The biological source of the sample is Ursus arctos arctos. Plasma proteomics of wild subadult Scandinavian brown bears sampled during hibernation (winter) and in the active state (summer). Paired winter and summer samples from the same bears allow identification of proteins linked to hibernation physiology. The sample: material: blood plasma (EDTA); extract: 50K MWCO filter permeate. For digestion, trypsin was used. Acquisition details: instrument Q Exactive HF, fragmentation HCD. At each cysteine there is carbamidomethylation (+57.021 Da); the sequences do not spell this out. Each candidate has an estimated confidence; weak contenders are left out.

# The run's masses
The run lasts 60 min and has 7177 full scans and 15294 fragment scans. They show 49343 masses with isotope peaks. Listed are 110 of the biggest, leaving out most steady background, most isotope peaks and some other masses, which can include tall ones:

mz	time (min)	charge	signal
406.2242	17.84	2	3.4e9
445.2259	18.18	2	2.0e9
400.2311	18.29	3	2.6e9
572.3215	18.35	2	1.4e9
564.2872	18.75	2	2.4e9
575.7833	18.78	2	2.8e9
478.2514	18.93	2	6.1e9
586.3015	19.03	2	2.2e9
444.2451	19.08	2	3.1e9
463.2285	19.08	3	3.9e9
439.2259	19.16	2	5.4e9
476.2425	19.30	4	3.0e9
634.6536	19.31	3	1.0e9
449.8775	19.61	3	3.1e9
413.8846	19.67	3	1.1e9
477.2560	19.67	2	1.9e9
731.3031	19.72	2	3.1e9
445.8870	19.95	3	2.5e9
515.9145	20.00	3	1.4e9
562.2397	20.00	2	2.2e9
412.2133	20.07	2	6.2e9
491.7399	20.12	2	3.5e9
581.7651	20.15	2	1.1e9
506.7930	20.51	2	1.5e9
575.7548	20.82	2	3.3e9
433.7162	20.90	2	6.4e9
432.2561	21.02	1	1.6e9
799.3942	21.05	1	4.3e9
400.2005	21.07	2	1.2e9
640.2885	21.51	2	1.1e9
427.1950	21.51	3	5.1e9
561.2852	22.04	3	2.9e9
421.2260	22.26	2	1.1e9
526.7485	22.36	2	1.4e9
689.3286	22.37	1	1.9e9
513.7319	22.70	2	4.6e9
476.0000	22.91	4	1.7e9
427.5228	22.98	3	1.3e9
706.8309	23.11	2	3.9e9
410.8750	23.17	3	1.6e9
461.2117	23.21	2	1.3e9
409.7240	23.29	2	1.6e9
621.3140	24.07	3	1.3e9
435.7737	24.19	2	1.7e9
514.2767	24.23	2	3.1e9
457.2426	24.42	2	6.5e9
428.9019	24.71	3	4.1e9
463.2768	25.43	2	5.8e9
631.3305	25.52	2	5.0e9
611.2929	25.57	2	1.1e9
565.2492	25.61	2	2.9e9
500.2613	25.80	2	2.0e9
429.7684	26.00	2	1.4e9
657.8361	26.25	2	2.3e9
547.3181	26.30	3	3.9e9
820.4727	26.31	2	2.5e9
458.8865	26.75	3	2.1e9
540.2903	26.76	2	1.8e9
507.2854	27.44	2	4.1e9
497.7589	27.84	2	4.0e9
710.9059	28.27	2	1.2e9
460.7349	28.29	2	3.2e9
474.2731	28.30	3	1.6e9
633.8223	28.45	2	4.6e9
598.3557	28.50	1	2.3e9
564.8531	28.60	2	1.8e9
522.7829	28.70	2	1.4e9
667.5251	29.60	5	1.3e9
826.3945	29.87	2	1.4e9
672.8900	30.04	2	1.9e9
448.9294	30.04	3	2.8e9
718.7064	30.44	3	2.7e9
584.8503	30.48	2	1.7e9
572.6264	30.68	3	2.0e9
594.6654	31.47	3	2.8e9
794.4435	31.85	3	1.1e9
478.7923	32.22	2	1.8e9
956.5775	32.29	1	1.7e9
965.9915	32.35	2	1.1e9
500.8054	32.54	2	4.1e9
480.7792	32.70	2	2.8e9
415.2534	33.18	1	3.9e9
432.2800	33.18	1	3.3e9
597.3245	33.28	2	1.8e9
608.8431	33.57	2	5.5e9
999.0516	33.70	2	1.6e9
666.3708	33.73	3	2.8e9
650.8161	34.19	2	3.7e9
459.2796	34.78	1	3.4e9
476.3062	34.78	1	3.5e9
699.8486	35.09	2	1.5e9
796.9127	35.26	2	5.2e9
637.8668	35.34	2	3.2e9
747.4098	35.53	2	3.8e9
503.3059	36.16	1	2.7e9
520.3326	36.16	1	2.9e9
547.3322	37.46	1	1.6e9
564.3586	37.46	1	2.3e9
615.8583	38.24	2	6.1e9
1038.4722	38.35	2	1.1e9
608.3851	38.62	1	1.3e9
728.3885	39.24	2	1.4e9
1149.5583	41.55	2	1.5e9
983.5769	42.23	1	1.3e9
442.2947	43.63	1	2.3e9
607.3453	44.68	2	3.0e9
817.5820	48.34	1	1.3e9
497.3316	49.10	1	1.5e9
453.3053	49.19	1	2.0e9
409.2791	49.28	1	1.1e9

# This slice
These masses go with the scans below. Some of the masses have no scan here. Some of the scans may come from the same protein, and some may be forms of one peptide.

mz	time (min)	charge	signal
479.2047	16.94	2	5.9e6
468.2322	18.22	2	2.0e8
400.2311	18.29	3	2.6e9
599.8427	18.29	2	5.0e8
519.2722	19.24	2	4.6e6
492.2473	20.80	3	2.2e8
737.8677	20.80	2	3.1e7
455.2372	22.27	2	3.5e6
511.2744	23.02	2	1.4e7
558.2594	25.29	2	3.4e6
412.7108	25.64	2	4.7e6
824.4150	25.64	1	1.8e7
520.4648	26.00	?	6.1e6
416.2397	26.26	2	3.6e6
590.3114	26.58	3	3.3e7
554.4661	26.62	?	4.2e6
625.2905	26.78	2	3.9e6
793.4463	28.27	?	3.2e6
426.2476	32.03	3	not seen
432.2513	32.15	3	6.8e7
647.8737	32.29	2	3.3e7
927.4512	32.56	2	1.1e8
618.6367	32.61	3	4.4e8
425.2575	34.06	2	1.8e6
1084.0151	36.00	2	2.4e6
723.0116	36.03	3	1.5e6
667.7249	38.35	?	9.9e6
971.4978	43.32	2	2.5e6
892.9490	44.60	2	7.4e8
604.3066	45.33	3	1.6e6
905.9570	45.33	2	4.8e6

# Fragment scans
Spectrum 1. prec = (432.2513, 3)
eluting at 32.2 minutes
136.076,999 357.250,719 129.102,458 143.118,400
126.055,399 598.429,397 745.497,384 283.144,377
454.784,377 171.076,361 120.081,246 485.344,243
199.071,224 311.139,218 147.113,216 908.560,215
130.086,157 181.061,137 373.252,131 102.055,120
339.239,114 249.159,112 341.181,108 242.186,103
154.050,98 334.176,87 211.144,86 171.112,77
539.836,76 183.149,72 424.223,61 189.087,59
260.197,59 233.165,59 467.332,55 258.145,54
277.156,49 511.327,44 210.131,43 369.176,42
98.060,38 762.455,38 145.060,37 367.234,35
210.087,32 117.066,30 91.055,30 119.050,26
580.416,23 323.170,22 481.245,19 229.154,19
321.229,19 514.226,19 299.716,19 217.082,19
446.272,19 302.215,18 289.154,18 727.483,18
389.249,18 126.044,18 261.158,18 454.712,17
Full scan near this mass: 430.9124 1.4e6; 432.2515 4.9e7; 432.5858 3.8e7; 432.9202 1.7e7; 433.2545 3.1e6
Peaks accounted for: y1 +K 147.113, y2 +L 260.197, y3 +P 357.250, y4 +K 485.344, y5 +L 598.429, y5²⁺ 299.716, y6 +F 745.497, y6²⁺ 373.252, y7 +Y 908.560, y7²⁺ 454.784, y8²⁺ +L 511.327, y9²⁺ +G 539.836, b2 +ES 217.082, y1-H2O 129.102, y1-NH3 130.086, y2-H2O 242.186, y3-H2O 339.239, y4-H2O 467.332, y7-NH3²⁺ 446.272, b2-H2O 199.071, b4-H2O 369.176, a1 102.055, a2 189.087, SG-CO internal 117.066, GL-CO internal 143.118, SG internal 145.060, GL internal 171.112, PL-CO internal 183.149, PL internal 211.144, FL-CO internal 233.165, LY-CO internal 249.159, SGL internal 258.145, FL internal 261.158, LY internal 277.156, YF-CO internal 283.144, YF internal 311.139, GLY internal 334.176, LYF internal 424.223, GLYF internal 481.245, Imm-F 120.081, Imm-Y 136.076
Peptide matches:
* ESGLYFLKPLK: confident, 99%

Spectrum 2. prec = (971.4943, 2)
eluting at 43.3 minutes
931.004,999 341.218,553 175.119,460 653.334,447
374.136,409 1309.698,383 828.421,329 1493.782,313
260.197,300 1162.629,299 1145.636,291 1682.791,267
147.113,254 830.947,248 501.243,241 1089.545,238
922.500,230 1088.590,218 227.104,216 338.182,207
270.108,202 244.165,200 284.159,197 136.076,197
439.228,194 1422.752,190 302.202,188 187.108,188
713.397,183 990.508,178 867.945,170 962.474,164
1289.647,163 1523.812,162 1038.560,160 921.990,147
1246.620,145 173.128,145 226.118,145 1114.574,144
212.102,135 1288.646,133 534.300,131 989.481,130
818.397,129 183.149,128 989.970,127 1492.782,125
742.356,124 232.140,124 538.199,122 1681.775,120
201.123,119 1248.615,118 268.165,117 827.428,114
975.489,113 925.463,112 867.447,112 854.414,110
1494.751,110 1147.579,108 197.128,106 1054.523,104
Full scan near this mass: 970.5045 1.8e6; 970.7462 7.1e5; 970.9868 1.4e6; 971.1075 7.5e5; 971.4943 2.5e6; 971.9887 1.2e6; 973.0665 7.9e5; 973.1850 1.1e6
Peaks accounted for: y1 +K 147.113, y2 +L 260.197, y5 +FMD 653.334, y7 +SN 854.414, y9 +FL 1114.574, b5 501.243, b7 +VI 713.397, b8 +N[+0.9840] 828.421, b9 +F 975.489, b10 +L 1088.590, b12 +SN 1289.647, b15 +FMD 1682.791, parent-H2O²⁺ 962.474
Peptide matches:
* RAGTDVIN[+0.9840]FLSNFMDLK: confident, 99%

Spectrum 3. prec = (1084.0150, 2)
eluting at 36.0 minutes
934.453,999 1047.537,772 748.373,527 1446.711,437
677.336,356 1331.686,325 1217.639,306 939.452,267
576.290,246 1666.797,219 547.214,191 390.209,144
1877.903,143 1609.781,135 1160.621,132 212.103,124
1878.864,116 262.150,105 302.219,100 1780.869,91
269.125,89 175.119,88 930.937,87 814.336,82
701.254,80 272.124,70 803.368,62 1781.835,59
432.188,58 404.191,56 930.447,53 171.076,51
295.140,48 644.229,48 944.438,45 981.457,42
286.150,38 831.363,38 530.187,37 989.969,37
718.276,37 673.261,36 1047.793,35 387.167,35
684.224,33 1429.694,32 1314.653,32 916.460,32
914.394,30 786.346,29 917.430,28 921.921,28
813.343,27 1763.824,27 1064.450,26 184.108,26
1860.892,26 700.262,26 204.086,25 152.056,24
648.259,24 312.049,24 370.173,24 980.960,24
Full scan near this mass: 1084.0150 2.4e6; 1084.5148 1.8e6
Peaks accounted for: y1 +R 175.119, y2 +S 262.150, y3 +Q 390.209, y4 +W 576.290, y5 +T 677.336, y6 +A 748.373, y7 +W 934.453, y8 +I 1047.537, y9 +I 1160.621, y10 +G 1217.639, y11 +N 1331.686, y12 +D 1446.711, y13 +Y 1609.781, y14 +G 1666.797, y16 +PN 1877.903, y16²⁺ 939.452, y17²⁺ +T 989.969, y7-NH3 917.430, y11-NH3 1314.653, y12-NH3 1429.694, y15-NH3 1763.824, y16-H2O²⁺ 930.447, y16-NH3²⁺ 930.937, y17-H2O²⁺ 980.960, y17-NH3²⁺ 981.457, b2-H2O 171.076, b3-H2O 272.124, PN-CO internal 184.108, PN internal 212.103, PNG internal 269.125, TPNG internal 370.173, PNGY internal 432.188, PNGYD internal 547.214
Peptide matches:
* TSTPNGYDNGIIWATWQSR: confident, 99%

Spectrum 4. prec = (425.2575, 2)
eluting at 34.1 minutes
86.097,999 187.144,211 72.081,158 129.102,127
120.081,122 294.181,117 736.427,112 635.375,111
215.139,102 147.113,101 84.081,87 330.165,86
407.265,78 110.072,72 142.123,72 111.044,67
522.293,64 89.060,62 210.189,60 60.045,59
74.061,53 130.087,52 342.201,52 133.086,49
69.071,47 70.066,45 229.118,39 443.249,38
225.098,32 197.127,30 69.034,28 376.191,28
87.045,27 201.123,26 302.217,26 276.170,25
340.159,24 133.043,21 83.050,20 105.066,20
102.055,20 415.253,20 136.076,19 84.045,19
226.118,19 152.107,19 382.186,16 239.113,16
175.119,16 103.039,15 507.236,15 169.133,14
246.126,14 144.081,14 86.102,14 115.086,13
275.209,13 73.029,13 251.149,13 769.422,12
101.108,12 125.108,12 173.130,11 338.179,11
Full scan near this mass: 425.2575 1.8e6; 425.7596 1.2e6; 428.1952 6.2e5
Peaks accounted for: y1 +K 147.113, y2 +F 294.181, y3 +L 407.265, y4 +D 522.293, y5 +I 635.375, y6 +T 736.427, b2 +IT 215.139, b4 +ID 443.249, y1-H2O 129.102, y1-NH3 130.087, y2-H2O 276.170, b2-H2O 197.127, a2 187.144, a4 415.253, ID-CO internal 201.123, ID internal 229.118, TID internal 330.165, IDL internal 342.201, Imm-T 74.061, Imm-K-NH3 84.081, Imm-L/I 86.097, Imm-K 101.108, Imm-F 120.081
Peptide matches:
* ITIDLFK: confident, 99%

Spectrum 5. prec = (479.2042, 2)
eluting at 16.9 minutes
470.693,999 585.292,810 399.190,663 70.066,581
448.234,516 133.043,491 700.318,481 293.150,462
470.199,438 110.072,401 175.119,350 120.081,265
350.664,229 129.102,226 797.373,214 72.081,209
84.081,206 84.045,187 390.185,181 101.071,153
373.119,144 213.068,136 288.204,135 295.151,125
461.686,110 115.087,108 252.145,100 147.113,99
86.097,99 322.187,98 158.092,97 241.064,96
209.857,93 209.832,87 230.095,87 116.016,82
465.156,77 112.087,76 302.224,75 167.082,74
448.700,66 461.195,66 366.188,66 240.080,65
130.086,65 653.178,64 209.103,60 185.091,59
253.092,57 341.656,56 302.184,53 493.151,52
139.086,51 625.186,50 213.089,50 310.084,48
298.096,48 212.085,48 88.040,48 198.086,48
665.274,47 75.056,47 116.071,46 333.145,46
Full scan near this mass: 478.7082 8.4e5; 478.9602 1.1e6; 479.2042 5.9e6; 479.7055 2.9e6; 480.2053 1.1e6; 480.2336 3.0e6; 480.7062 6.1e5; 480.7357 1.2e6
Peaks accounted for: y1 +R 175.119, y2 +L 288.204, y3 +C 448.234, y4 +H 585.292, y4²⁺ 293.150, y5 +D 700.318, y5²⁺ 350.664, y6 +P 797.373, y6²⁺ 399.190, b3 +CPD 373.119, y1-NH3 158.092, y5-H2O²⁺ 341.656, y6-H2O²⁺ 390.185, b2-H2O 240.080, a1 133.043, a2 230.095, parent-H2O²⁺ 470.199, parent-NH3²⁺ 470.693, PD-CO internal 185.091, PD internal 213.089, DH internal 253.092, HC internal 298.096, Imm-P 70.066, Imm-L/I 86.097, Imm-D 88.040, Imm-H 110.072, Imm-R-NH3 112.087
Peptide matches:
* CPDHCLR: confident, 99%

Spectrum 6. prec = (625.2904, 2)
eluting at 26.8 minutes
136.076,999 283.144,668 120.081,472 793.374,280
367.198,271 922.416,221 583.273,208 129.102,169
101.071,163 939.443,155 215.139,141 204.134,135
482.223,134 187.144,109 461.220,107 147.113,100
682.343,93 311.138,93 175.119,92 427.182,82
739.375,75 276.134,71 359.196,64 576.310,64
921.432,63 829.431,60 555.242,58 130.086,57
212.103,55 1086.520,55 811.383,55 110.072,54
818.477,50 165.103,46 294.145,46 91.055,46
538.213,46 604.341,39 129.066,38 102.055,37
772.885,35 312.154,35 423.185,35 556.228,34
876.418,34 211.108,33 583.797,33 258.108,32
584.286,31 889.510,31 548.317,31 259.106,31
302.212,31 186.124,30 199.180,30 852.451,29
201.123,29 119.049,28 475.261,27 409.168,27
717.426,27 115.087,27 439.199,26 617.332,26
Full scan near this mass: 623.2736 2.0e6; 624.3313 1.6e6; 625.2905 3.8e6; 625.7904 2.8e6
Peaks accounted for: y1 +K 147.113, y2 +G 204.134, y3 +Y 367.198, y4 +D 482.223, y5 +T 583.273, y6 +V 682.343, y7 +T[+27.9949] 811.383, y8 +Q 939.443, y9 +F 1086.520, b2 +YF 311.138, b3 +Q 439.199, y1-H2O 129.102, y1-NH3 130.086, y2-H2O 186.124, y7-H2O 793.374, y8-H2O 921.432, y8-NH3 922.416, y8-H2O²⁺ 461.220, a2 283.144, VT internal 201.123, QT[+27.9949] internal 258.108, FQ internal 276.134, Imm-Q 101.071, Imm-F 120.081, Imm-Y 136.076
Peptide matches:
* YFQT[+27.9949]VTDYGK: probable, 90%

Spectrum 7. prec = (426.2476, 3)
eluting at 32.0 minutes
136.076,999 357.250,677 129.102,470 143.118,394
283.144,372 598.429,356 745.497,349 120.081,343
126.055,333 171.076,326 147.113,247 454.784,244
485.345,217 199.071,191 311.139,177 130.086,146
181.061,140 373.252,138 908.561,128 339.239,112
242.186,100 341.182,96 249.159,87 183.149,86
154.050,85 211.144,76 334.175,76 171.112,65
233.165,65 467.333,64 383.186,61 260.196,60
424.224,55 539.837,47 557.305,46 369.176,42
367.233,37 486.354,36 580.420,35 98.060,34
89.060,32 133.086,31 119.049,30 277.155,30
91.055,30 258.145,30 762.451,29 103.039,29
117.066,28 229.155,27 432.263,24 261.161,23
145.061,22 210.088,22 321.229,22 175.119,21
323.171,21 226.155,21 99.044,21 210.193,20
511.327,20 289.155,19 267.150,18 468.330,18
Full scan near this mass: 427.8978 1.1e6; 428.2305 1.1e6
Relative to scan 1, this peptide measures about 18.01 Da lighter. Recurring here: scan 1's y4, y5, y6, y6²⁺, y7, y7²⁺, y8²⁺ and y9²⁺. Shifted by that mass: that scan's b2 to 199.071.
Peaks accounted for: y1 +K 147.113, y2 +L 260.196, y3 +P 357.250, y4 +K 485.345, y5 +L 598.429, y6 +F 745.497, y6²⁺ 373.252, y7 +Y 908.561, y7²⁺ 454.784, y8²⁺ +L 511.327, y9²⁺ +G 539.837, b2 +ES[-18.0106] 199.071, b4 +GL 369.176, y1-H2O 129.102, y1-NH3 130.086, y2-H2O 242.186, y3-H2O 339.239, y4-H2O 467.333, b2-H2O 181.061, b10-NH3²⁺ 557.305, a2 171.076, a4 341.182, GL-CO internal 143.118, GL internal 171.112, PL-CO internal 183.149, PL internal 211.144, KP internal 226.155, FL-CO internal 233.165, LY-CO internal 249.159, FL internal 261.161, LY internal 277.155, YF-CO internal 283.144, YF internal 311.139, GLY internal 334.175, LYF internal 424.224, Imm-F 120.081, Imm-Y 136.076
Peptide matches:
* ES[-18.0106]GLYFLKPLK: likely, 65%
* E[-18.0106]SGLYFLKPLK: unlikely, 25%

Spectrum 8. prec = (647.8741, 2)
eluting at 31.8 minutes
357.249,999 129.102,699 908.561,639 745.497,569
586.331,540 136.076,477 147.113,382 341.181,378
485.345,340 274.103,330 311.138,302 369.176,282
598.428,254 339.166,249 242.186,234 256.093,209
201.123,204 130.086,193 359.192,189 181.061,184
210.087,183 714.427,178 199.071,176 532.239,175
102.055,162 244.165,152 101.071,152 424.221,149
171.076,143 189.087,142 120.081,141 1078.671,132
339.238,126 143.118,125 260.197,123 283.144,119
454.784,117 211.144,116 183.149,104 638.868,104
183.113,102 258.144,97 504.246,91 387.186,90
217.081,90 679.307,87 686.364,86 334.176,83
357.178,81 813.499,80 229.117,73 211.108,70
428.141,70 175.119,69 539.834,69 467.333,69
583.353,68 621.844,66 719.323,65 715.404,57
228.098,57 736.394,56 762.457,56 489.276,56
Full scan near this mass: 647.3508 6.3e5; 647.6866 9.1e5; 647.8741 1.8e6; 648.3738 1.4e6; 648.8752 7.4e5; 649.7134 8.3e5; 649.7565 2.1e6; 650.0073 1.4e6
Same neutral mass as scan 1, at another charge and at about the same time. The peaks in common include that scan's y2, y3, y4, y5, y6, y7, y7²⁺ and y9²⁺.
Peaks accounted for: y1 +K 147.113, y2 +L 260.197, y3 +P 357.249, y4 +K 485.345, y5 +L 598.428, y6 +F 745.497, y7 +Y 908.561, y7²⁺ 454.784, y9 +GL 1078.671, y9²⁺ 539.834, y10²⁺ +S 583.353, b2 +ES 217.081, b3 +G 274.103, b4 +L 387.186, y1-H2O 129.102, y1-NH3 130.086, y2-H2O 242.186, y3-H2O 339.238, y4-H2O 467.333, b2-H2O 199.071, b3-H2O 256.093, b4-H2O 369.176, b5-H2O 532.239, b6-H2O 679.307, a1 102.055, a2 189.087, a4 359.192, parent-H2O²⁺ 638.868, PL-CO internal 183.149, PL internal 211.144, SGL internal 258.144, YF-CO internal 283.144, YF internal 311.138, GLY internal 334.176, LYF internal 424.221, Imm-F 120.081, Imm-Y 136.076
Peptide matches:
* ESGLYFLKPLK: confident, 99%

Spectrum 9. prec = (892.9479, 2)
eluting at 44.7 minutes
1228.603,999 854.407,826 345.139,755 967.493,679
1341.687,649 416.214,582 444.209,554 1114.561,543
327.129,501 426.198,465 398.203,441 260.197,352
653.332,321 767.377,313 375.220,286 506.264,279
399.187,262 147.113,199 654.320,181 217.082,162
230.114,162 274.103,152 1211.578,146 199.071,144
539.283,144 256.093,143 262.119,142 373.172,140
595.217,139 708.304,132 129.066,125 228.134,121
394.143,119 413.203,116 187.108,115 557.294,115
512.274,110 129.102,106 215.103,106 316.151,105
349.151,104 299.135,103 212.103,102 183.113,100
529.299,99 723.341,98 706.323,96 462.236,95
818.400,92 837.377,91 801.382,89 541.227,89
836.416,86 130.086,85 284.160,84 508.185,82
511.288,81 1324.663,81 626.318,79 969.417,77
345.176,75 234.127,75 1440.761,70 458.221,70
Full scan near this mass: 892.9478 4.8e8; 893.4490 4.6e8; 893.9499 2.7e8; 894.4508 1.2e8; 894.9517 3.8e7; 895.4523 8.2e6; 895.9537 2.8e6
Compared with scan 2, the neutral mass is about 157.09 Da lighter. Shared peaks include that scan's y1, y2, y5, y7 and y9. Moved by the same mass: that scan's b9 to 818.400 (b8 here).
Peaks accounted for: y1 +K 147.113, y2 +L 260.197, y3 +D 375.220, y4 +M 506.264, y5 +F 653.332, y6 +N 767.377, y7 +S 854.407, y8 +L 967.493, y9 +F 1114.561, y10 +N 1228.603, y11 +I 1341.687, y12 +V 1440.761, b2 +AG 129.066, b3 +T 230.114, b4 +D 345.139, b5 +V 444.209, b6 +I 557.294, b8 +NF 818.400, y1-H2O 129.102, y1-NH3 130.086, y7-NH3 837.377, y10-NH3 1211.578, y11-NH3 1324.663, b3-H2O 212.103, b4-H2O 327.129, b5-H2O 426.198, b6-H2O 539.283, b8-NH3 801.382, a5 416.214, a6 529.299, DV-CO internal 187.108, TD-H2O internal 199.071, DV internal 215.103, TD internal 217.082, IN internal 228.134, GTD-H2O internal 256.093, NF internal 262.119, GTD internal 274.103, TDV internal 316.151, SNF internal 349.151, GTDV internal 373.172, FMD internal 394.143, NFLS internal 462.236, NFMD internal 508.185
Peptide matches:
* AGTDVINFLSNFMDLK: confident, 99%

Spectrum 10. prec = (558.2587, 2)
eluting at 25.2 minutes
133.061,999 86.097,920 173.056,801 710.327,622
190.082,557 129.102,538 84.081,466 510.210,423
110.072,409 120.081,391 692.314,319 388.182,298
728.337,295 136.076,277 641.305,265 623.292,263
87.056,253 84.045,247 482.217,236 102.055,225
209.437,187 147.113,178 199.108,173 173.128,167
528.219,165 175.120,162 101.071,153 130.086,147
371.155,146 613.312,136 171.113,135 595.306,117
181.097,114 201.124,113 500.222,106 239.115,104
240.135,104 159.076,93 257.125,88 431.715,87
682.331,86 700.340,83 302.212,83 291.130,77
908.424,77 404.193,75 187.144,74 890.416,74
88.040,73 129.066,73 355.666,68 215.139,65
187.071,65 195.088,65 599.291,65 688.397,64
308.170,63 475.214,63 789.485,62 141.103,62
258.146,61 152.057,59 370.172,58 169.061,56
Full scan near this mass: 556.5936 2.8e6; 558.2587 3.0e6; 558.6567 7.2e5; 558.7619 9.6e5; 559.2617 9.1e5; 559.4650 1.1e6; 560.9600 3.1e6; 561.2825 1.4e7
Peaks accounted for: y1 +N 133.061, y2 +G 190.082, y3 +T 291.130, y4 +P 388.182, y5 +S 475.214, b2 +EG 187.071, b5 +FGH 528.219, b6 +L 641.305, b7 +S 728.337, y2-NH3 173.056, y4-H2O 370.172, y4-NH3 371.155, b2-H2O 169.061, b5-H2O 510.210, b6-H2O 623.292, b7-H2O 710.327, b7-H2O²⁺ 355.666, b8-H2O²⁺ 404.193, b9-H2O 908.424, a1 102.055, a2 159.076, a5 500.222, a6 613.312, a7 700.340, PT-CO internal 171.113, LS-CO internal 173.128, PT-H2O internal 181.097, GH internal 195.088, PT internal 199.108, LS internal 201.124, GHL internal 308.170, Imm-E-H2O 84.045, Imm-L/I 86.097, Imm-N 87.056, Imm-H 110.072, Imm-F 120.081
Peptide matches:
* EGFGHLSPTGN: confident, 99%

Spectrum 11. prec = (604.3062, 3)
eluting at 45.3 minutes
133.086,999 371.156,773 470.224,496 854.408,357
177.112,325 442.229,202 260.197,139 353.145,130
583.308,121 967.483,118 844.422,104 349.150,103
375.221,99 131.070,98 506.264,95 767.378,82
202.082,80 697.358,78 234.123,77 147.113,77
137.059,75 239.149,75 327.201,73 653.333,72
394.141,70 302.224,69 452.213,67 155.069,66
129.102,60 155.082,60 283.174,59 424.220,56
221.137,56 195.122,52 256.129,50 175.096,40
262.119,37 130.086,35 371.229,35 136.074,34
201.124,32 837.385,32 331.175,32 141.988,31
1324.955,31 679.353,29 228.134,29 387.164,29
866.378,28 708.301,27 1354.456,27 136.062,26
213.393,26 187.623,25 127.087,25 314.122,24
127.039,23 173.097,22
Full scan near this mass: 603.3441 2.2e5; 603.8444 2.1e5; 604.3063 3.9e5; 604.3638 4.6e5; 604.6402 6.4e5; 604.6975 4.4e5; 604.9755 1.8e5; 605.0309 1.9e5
Compared with scan 9, this peptide measures about 26.02 Da heavier. The peaks in common include scan 9's y1, y2, y3, y4, y5, y6, y7 and y8. Shifted by that mass: that scan's b2 to 155.082, b3 to 256.129, b4 to 371.156, b5 to 470.224, b6 to 583.308.
Peaks accounted for: y1 +K 147.113, y2 +L 260.197, y3 +D 375.221, y4 +M 506.264, y5 +F 653.333, y6 +N 767.378, y7 +S 854.408, y8 +L 967.483, b2 +[+26.0157]-AG 155.082, b3 +T 256.129, b4 +D 371.156, b5 +V 470.224, b6 +I 583.308, b7 +N 697.358, b8 +F 844.422, y1-H2O 129.102, y1-NH3 130.086, y7-NH3 837.385, b4-H2O 353.145, b5-H2O 452.213, a2 127.087, a3 228.134, a5 442.229, LS internal 201.124, SN internal 202.082, NF-CO internal 234.123, NF internal 262.119, VIN internal 327.201, SNF internal 349.150, FMD internal 394.141
Peptide matches:
* [+26.0157]-AGTDVINFLSNFMDLK: probable, 90%

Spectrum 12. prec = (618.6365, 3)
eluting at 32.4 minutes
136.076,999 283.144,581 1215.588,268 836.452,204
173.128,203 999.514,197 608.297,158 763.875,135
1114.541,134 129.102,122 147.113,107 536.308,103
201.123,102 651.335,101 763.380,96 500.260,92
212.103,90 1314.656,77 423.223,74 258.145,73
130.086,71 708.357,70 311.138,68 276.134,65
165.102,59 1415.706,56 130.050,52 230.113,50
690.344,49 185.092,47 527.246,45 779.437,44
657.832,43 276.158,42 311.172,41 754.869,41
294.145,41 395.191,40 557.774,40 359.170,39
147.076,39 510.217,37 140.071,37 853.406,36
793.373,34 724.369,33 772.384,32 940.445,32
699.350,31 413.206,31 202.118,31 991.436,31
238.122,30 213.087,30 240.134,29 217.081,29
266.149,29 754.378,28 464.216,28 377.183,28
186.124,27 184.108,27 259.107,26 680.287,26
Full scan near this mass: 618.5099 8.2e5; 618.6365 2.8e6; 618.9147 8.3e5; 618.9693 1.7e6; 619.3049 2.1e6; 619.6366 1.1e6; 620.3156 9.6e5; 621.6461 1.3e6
Against scan 6, the neutral mass is about 604.32 Da heavier. Recurring here: scan 6's b2 and y1. Shifted by that mass: scan 6's y7 to 1415.706 (y12 here).
Peaks accounted for: y1 +K 147.113, y2 +E 276.158, y3 +F 423.223, y4 +L 536.308, y5 +D 651.335, y7 +GK 836.452, y8 +Y 999.514, y8²⁺ 500.260, y9 +D 1114.541, y9²⁺ 557.774, y10 +T 1215.588, y10²⁺ 608.297, y11 +V 1314.656, y11²⁺ 657.832, y12 +T 1415.706, y12²⁺ 708.357, y13²⁺ +Q 772.384, b2 +YF 311.138, y1-H2O 129.102, y1-NH3 130.086, y2-H2O 258.145, y12-H2O²⁺ 699.350, y13-H2O²⁺ 763.380, y13-NH3²⁺ 763.875, a2 283.144, TV-CO internal 173.128, GK internal 186.124, TV internal 201.123, QT-CO internal 202.118, QT-H2O internal 212.103, TD internal 217.081, QT internal 230.113, FQ internal 276.134, FQT-H2O internal 359.170, FQT internal 377.183, DYGK internal 464.216, Imm-Y 136.076
Peptide matches:
* YFQTVTDYGKDLFEK: confident, 99%

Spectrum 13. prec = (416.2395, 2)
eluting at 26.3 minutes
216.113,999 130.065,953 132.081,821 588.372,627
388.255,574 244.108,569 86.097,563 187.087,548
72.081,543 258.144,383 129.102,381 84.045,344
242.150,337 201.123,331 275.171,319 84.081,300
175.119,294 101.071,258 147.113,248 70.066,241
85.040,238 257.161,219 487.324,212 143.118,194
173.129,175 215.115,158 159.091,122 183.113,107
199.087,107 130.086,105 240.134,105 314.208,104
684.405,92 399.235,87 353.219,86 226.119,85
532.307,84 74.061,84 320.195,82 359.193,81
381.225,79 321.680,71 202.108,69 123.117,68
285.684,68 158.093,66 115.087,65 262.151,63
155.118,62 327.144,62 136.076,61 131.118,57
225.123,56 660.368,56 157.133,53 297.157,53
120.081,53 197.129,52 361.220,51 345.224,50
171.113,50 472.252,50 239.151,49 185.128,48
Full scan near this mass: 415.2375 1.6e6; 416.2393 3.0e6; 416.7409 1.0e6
Peaks accounted for: y1 +K 147.113, y2 +Q 275.171, y3 +L 388.255, y4 +V 487.324, y5 +T 588.372, b2 +GW 244.108, y1-H2O 129.102, y1-NH3 130.086, y2-H2O 257.161, y2-NH3 258.144, y5-H2O²⁺ 285.684, b3-H2O 327.144, a2 216.113, TVL internal 314.208, Imm-V 72.081, Imm-T 74.061, Imm-Q-NH3 84.045, Imm-K-NH3 84.081, Imm-L/I 86.097, Imm-Q 101.071, Imm-W 159.091
Peptide matches:
* GWTVLQK: confident, 99%

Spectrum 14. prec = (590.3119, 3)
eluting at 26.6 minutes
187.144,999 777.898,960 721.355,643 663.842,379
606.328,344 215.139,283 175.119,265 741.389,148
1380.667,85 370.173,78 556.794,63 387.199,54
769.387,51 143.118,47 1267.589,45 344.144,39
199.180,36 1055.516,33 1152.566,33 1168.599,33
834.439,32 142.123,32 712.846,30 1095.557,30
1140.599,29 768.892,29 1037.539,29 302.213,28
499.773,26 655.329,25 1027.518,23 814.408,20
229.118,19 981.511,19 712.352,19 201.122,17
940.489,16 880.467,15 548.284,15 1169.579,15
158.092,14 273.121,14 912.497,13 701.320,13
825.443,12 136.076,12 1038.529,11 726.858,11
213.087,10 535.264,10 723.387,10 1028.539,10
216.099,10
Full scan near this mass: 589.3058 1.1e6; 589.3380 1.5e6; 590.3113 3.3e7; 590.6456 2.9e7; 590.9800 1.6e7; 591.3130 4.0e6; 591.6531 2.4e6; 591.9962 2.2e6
Peaks accounted for: y1 +R 175.119, y3 +PD 387.199, y7 741.389, y9²⁺ +TR 499.773, y10²⁺ +N 556.794, y11²⁺ +V 606.328, y12²⁺ +D 663.842, y13²⁺ +D 721.355, y14²⁺ +I 777.898, y15²⁺ +L 834.439, b2 +TL 215.139, b9 1028.539, y1-NH3 158.092, y2-NH3 273.121, y3-NH3 370.173, y8-NH3 880.467, y9-NH3 981.511, y10-NH3 1095.557, y10-NH3²⁺ 548.284, y12-NH3²⁺ 655.329, y13-H2O²⁺ 712.352, y13-NH3²⁺ 712.846, y14-H2O²⁺ 768.892, y14-NH3²⁺ 769.387, a2 187.144, ID-CO internal 201.122, PD internal 213.087, NT internal 216.099, ID internal 229.118, IDD internal 344.144
Peptide matches:
* TLIDDVNTRPSGIPDR: likely, 75%

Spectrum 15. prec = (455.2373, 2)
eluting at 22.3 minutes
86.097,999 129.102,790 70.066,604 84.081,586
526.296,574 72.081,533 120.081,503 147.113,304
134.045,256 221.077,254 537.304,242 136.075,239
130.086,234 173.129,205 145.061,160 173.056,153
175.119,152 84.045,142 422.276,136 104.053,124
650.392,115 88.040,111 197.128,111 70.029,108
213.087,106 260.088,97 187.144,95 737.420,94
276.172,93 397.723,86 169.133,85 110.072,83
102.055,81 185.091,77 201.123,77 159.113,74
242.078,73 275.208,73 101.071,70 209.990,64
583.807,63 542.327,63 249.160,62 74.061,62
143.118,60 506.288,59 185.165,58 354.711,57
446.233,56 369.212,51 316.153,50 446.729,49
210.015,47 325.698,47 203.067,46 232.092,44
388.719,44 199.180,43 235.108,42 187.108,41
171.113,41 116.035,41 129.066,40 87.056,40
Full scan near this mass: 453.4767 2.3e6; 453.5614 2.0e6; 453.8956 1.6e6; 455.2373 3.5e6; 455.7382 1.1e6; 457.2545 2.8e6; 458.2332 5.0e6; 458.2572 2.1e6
Peaks accounted for: y1 +K 147.113, y2 +K 275.208, y3 +F 422.276, y4 +D 537.304, y5 +L 650.392, y5²⁺ 325.698, y6 +S 737.420, y6²⁺ 369.212, y7²⁺ +G 397.723, b2 +DG 173.056, b3 +S 260.088, y1-H2O 129.102, y1-NH3 130.086, y7-H2O²⁺ 388.719, b3-H2O 242.078, a1 88.040, a2 145.061, a3 232.092, parent-H2O²⁺ 446.233, parent-NH3²⁺ 446.729, SLD internal 316.153, Imm-K-NH3 84.081, Imm-L/I 86.097, Imm-F 120.081
Peptide matches:
* DGSLDFKK: confident, 99%

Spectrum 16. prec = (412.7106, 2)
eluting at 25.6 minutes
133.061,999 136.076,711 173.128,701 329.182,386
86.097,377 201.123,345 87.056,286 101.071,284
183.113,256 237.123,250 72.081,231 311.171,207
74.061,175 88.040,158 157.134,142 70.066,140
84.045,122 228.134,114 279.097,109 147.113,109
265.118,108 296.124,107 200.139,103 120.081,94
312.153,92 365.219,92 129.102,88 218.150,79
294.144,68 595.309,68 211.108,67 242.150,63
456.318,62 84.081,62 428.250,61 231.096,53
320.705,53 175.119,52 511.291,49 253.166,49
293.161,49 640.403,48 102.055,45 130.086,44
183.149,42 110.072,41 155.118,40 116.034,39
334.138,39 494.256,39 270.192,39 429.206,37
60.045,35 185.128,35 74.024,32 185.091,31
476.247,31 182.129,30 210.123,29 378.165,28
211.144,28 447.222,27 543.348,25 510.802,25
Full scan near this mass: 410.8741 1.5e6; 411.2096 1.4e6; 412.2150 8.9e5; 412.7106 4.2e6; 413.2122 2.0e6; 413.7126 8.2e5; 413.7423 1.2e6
Peaks accounted for: y1 +N 133.061, y2 +Y 296.124, b2 +SI 201.123, b3 +Q 329.182, b4 +V 428.250, y1-NH3 116.034, y2-NH3 279.097, b2-H2O 183.113, b3-H2O 311.171, b3-NH3 312.153, b5-H2O 511.291, a1 60.045, a2 173.128, QV-CO internal 200.139, QV internal 228.134, TY-CO internal 237.123, IQ internal 242.150, TY internal 265.118, Imm-V 72.081, Imm-T 74.061, Imm-Q-NH3 84.045, Imm-L/I 86.097, Imm-N 87.056, Imm-Q 101.071, Imm-Y 136.076
Peptide matches:
* SIQVTYN: probable, 95%

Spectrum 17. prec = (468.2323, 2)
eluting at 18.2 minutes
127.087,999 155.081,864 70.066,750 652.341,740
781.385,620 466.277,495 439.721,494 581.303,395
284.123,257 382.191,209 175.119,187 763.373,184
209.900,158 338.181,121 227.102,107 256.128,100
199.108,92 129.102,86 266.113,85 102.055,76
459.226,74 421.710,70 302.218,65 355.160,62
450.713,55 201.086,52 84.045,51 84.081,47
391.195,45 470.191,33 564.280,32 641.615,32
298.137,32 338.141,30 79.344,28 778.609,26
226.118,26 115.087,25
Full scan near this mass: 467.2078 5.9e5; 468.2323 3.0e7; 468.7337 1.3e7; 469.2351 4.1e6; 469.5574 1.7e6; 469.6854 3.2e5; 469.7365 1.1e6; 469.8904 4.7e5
Peaks accounted for: y1 +R 175.119, y2 +Y 338.181, y3 +K 466.277, y4 +D 581.303, y5 +A 652.341, y6 +E 781.385, y6²⁺ 391.195, y7²⁺ +P 439.721, b2 +GP 155.081, b3 +E 284.123, b4 +A 355.160, b5 +D 470.191, y4-NH3 564.280, y6-H2O 763.373, y6-H2O²⁺ 382.191, b3-H2O 266.113, a2 127.087, a3 256.128, parent-H2O²⁺ 459.226, PE-CO internal 199.108, EA internal 201.086, PE internal 227.102, PEA internal 298.137, Imm-P 70.066, Imm-E-H2O 84.045, Imm-K-NH3 84.081, Imm-E 102.055
Peptide matches:
* GPEADKYR: confident, 99%

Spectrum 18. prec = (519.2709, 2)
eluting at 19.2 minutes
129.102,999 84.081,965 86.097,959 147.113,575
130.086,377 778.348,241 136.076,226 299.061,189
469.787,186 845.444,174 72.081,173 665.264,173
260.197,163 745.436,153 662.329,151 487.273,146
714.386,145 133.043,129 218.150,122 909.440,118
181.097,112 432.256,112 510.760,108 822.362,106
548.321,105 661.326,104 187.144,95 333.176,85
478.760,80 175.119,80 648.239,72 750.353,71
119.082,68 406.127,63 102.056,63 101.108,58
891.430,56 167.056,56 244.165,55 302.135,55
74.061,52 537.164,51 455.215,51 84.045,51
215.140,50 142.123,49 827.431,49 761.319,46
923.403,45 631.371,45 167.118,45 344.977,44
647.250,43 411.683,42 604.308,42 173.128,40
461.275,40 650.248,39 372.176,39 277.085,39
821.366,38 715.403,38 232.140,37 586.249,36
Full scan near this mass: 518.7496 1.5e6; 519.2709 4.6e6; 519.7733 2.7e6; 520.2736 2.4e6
Peaks accounted for: y1 +K 147.113, y2 +I 260.197, y5 +EEI 631.371, y7 +MM[+15.9949] 909.440, b5 665.264, b6 +I 778.348, b7 +I 891.430, y1-H2O 129.102, y1-NH3 130.086, y7-CH4SO 845.444, b5-H2O 647.250, b5-NH3 648.239, b6-NH3 761.319, b7-CH4SO 827.431, a1 101.108, a6 750.353, parent-CH4SO²⁺ 487.273, parent-NH3²⁺ 510.760, EEI internal 372.176, M[+15.9949]EE internal 406.127, Imm-E-H2O 84.045, Imm-K-NH3 84.081, Imm-L/I 86.097, Imm-E 102.056
Peptide matches:
* KMM[+15.9949]EEIIK: likely, 80%
* KM[+15.9949]MEEIIK: unlikely, 20%

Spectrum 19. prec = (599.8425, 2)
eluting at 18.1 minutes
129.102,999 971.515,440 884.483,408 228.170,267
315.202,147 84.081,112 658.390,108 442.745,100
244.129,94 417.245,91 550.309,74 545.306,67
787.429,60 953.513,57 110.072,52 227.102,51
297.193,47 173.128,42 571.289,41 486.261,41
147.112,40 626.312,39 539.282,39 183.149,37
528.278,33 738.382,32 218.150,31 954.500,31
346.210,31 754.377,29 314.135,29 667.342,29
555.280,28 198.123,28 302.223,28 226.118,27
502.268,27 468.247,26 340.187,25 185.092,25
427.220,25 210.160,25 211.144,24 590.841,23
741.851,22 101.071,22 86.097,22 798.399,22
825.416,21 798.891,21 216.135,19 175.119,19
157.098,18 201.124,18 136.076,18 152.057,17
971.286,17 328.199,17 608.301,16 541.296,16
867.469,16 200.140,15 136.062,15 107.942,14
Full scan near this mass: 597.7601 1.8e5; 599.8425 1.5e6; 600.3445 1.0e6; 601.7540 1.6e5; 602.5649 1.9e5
Peaks accounted for: y1 +K 147.112, y2 +A 218.150, y3 +Q 346.210, y4 +A 417.245, y5 +Q 545.306, y6 +L 658.390, y7 +E 787.429, y8 +P 884.483, y8²⁺ 442.745, y9 +S 971.515, y9²⁺ 486.261, y10²⁺ +K 550.309, b2 +VK 228.170, b3 +S 315.202, b5 +PE 541.296, y1-H2O 129.102, y2-H2O 200.140, y2-NH3 201.124, y3-H2O 328.199, y5-NH3 528.278, y9-H2O 953.513, b2-H2O 210.160, b2-NH3 211.144, b3-H2O 297.193, parent-H2O²⁺ 590.841, SP-CO internal 157.098, SP internal 185.092, KS-H2O internal 198.123, KS internal 216.135, PE internal 227.102, SPE internal 314.135, PEL internal 340.187, SPEL internal 427.220, PELQ internal 468.247, PELQA internal 539.282, PELQAQ internal 667.342, Imm-K-NH3 84.081, Imm-L/I 86.097, Imm-Q 101.071
Peptide matches:
* VKSPELQAQAK: confident, 99%

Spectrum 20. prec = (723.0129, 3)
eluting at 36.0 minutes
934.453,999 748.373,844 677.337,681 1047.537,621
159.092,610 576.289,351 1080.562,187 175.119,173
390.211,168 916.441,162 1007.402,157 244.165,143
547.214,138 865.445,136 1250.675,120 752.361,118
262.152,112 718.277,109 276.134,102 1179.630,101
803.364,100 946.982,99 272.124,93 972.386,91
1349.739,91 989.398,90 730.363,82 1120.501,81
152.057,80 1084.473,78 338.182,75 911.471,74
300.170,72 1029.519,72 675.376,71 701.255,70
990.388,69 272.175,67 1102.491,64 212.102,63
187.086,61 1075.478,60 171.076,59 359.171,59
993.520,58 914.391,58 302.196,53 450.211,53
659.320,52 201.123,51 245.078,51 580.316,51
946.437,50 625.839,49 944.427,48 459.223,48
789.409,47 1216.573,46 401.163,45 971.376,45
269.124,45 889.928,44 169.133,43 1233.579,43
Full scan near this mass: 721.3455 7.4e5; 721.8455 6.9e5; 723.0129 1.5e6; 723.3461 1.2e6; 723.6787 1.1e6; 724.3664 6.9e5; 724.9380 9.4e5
The same neutral mass as scan 3, at another charge and at about the same time. The peaks in common include scan 3's y1, y2, y3, y4, y5, y6, y7 and y8.
Peaks accounted for: y1 +R 175.119, y2 +S 262.152, y3 +Q 390.211, y4 +W 576.289, y5 +T 677.337, y6 +A 748.373, y7 +W 934.453, y8 +I 1047.537, b10 1007.402, b12 +II 1233.579, y5-H2O 659.320, y6-H2O 730.363, y7-H2O 916.441, y8-H2O 1029.519, b2-H2O 171.076, b3-H2O 272.124, b10-H2O 989.398, b10-NH3 990.388, PN internal 212.102, PNG internal 269.124, IW-CO internal 272.175, IW internal 300.170, WAT internal 359.171, PNGYD internal 547.214, Imm-W 159.092
Peptide matches:
* TSTPNGYDNGIIWATWQSR: confident, 99%

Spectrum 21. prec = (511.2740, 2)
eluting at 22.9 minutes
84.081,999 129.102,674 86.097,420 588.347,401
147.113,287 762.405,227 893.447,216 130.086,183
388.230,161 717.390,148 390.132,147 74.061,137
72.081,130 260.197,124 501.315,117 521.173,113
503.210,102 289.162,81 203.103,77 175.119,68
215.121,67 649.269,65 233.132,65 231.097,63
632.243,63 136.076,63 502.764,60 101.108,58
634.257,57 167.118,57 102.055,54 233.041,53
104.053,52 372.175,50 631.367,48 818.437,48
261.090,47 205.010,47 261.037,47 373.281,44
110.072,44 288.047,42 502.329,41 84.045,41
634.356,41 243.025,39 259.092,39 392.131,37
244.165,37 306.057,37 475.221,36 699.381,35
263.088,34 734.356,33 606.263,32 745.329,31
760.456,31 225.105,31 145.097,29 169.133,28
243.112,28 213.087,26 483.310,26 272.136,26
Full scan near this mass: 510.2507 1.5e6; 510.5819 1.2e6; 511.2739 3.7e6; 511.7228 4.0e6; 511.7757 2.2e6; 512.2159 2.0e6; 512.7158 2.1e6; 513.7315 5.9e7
Peaks accounted for: y1 +K 147.113, y2 +I 260.197, y3 +I 373.281, y4 +E 502.329, y5 +E 631.367, y6 +M 762.405, y7 +M 893.447, b5 649.269, y1-H2O 129.102, y1-NH3 130.086, b5-NH3 632.243, b6-NH3 745.329, a1 101.108, parent-NH3²⁺ 502.764, EEI internal 372.175, MEE internal 390.132, MME internal 392.131, MMEE internal 521.173, Imm-E-H2O 84.045, Imm-K-NH3 84.081, Imm-L/I 86.097, Imm-E 102.055, Imm-M 104.053
Peptide matches:
* KMMEEIIK: confident, 99%

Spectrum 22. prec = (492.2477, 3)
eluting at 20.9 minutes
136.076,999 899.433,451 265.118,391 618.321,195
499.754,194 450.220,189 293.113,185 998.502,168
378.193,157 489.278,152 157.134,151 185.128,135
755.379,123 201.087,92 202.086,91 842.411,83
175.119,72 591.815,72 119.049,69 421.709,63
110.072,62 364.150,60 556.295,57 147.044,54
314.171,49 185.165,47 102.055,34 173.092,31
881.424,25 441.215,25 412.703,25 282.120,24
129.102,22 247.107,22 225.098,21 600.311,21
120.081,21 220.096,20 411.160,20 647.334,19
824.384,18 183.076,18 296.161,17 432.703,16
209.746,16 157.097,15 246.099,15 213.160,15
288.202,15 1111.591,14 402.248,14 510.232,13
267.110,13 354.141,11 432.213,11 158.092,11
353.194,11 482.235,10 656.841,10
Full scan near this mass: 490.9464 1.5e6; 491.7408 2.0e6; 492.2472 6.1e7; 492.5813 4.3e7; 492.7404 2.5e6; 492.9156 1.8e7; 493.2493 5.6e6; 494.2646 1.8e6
Peaks accounted for: y1 +R 175.119, y2 +I 288.202, y3 +N 402.248, y4 +S 489.278, y5 +E 618.321, y6 +H 755.379, y6²⁺ 378.193, y7 +S 842.411, y7²⁺ 421.709, y8 +G 899.433, y8²⁺ 450.220, y9 +V 998.502, y9²⁺ 499.754, y10 +L 1111.591, y10²⁺ 556.295, y11²⁺ +A 591.815, b2 +YE 293.113, b3 +A 364.150, y1-NH3 158.092, y5-H2O 600.311, y7-H2O²⁺ 412.703, y8-H2O 881.424, y8-H2O²⁺ 441.215, y12-H2O²⁺ 647.334, a2 265.118, VG-CO internal 129.102, VG internal 157.097, AL-CO internal 157.134, EA-CO internal 173.092, EA-H2O internal 183.076, AL internal 185.128, LV-CO internal 185.165, EA internal 201.087, LV internal 213.160, SH internal 225.098, HE internal 267.110, GSH internal 282.120, EAL-H2O internal 296.161, EAL internal 314.171, SHE internal 354.141, GSHE internal 411.160, Imm-E 102.055, Imm-H 110.072, Imm-Y 136.076
Peptide matches:
* YEALVGSHESNIR: confident, 99%

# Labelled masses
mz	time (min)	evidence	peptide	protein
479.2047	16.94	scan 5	CPDHCLR	APOA2
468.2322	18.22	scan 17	GPEADKYR	FGG
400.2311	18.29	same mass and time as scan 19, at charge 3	VKSPELQAQAK	APOA2
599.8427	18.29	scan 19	VKSPELQAQAK	APOA2
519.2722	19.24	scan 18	KMM[+15.9949]EEIIK (site uncertain)	FGG
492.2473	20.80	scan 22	YEALVGSHESNIR	FGG
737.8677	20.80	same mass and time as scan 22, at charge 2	YEALVGSHESNIR	FGG
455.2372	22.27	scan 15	DGSLDFKK	FGG
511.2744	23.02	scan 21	KMMEEIIK	FGG
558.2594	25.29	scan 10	EGFGHLSPTGN	FGG
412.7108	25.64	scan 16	SIQVTYN	FGG
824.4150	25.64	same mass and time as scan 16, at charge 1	SIQVTYN	FGG
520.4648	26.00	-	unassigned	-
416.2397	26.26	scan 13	GWTVLQK	FGG
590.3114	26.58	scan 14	TLIDDVNTRPSGIPDR (uncertain)	-
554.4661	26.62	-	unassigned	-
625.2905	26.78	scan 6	YFQT[+27.9949]VTDYGK	APOA2
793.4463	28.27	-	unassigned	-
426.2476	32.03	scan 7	ES[-18.0106]GLYFLKPLK (site uncertain)	FGG
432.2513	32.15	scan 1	ESGLYFLKPLK	FGG
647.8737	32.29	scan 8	ESGLYFLKPLK	FGG
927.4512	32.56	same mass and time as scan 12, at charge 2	YFQTVTDYGKDLFEK	APOA2
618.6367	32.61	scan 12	YFQTVTDYGKDLFEK	APOA2
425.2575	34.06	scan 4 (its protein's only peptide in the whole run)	ITIDLFK	SERPIND1 (rests on one peptide)
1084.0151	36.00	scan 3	TSTPNGYDNGIIWATWQSR	FGG
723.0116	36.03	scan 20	TSTPNGYDNGIIWATWQSR	FGG
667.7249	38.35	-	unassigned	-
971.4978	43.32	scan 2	RAGTDVIN[+0.9840]FLSNFMDLK	APOA2
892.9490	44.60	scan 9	AGTDVINFLSNFMDLK	APOA2
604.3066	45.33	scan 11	[+26.0157]-AGTDVINFLSNFMDLK	APOA2
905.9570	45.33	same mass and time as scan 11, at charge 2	[+26.0157]-AGTDVINFLSNFMDLK	APOA2

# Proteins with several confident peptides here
- Scans 1, 3, 7, 8, 10, 13, 15, 16, 17, 18, 20, 21 and 22: 9 peptides of Fibrinogen gamma chain (FGG, A0A452RFM3, Ursus americanus). These scans cover residues 89-95, 114-134, 189-199, 216-222, 225-232, 239-249, 294-301 and 383-401 of its 437 residues.
- Scans 2, 5, 6, 9, 11, 12 and 19: 6 peptides of Apolipoprotein A-II (APOA2, A0A384CVS6, Ursus maritimus). These scans cover residues 37-62, 78-94 and 100-106 of its 111 residues.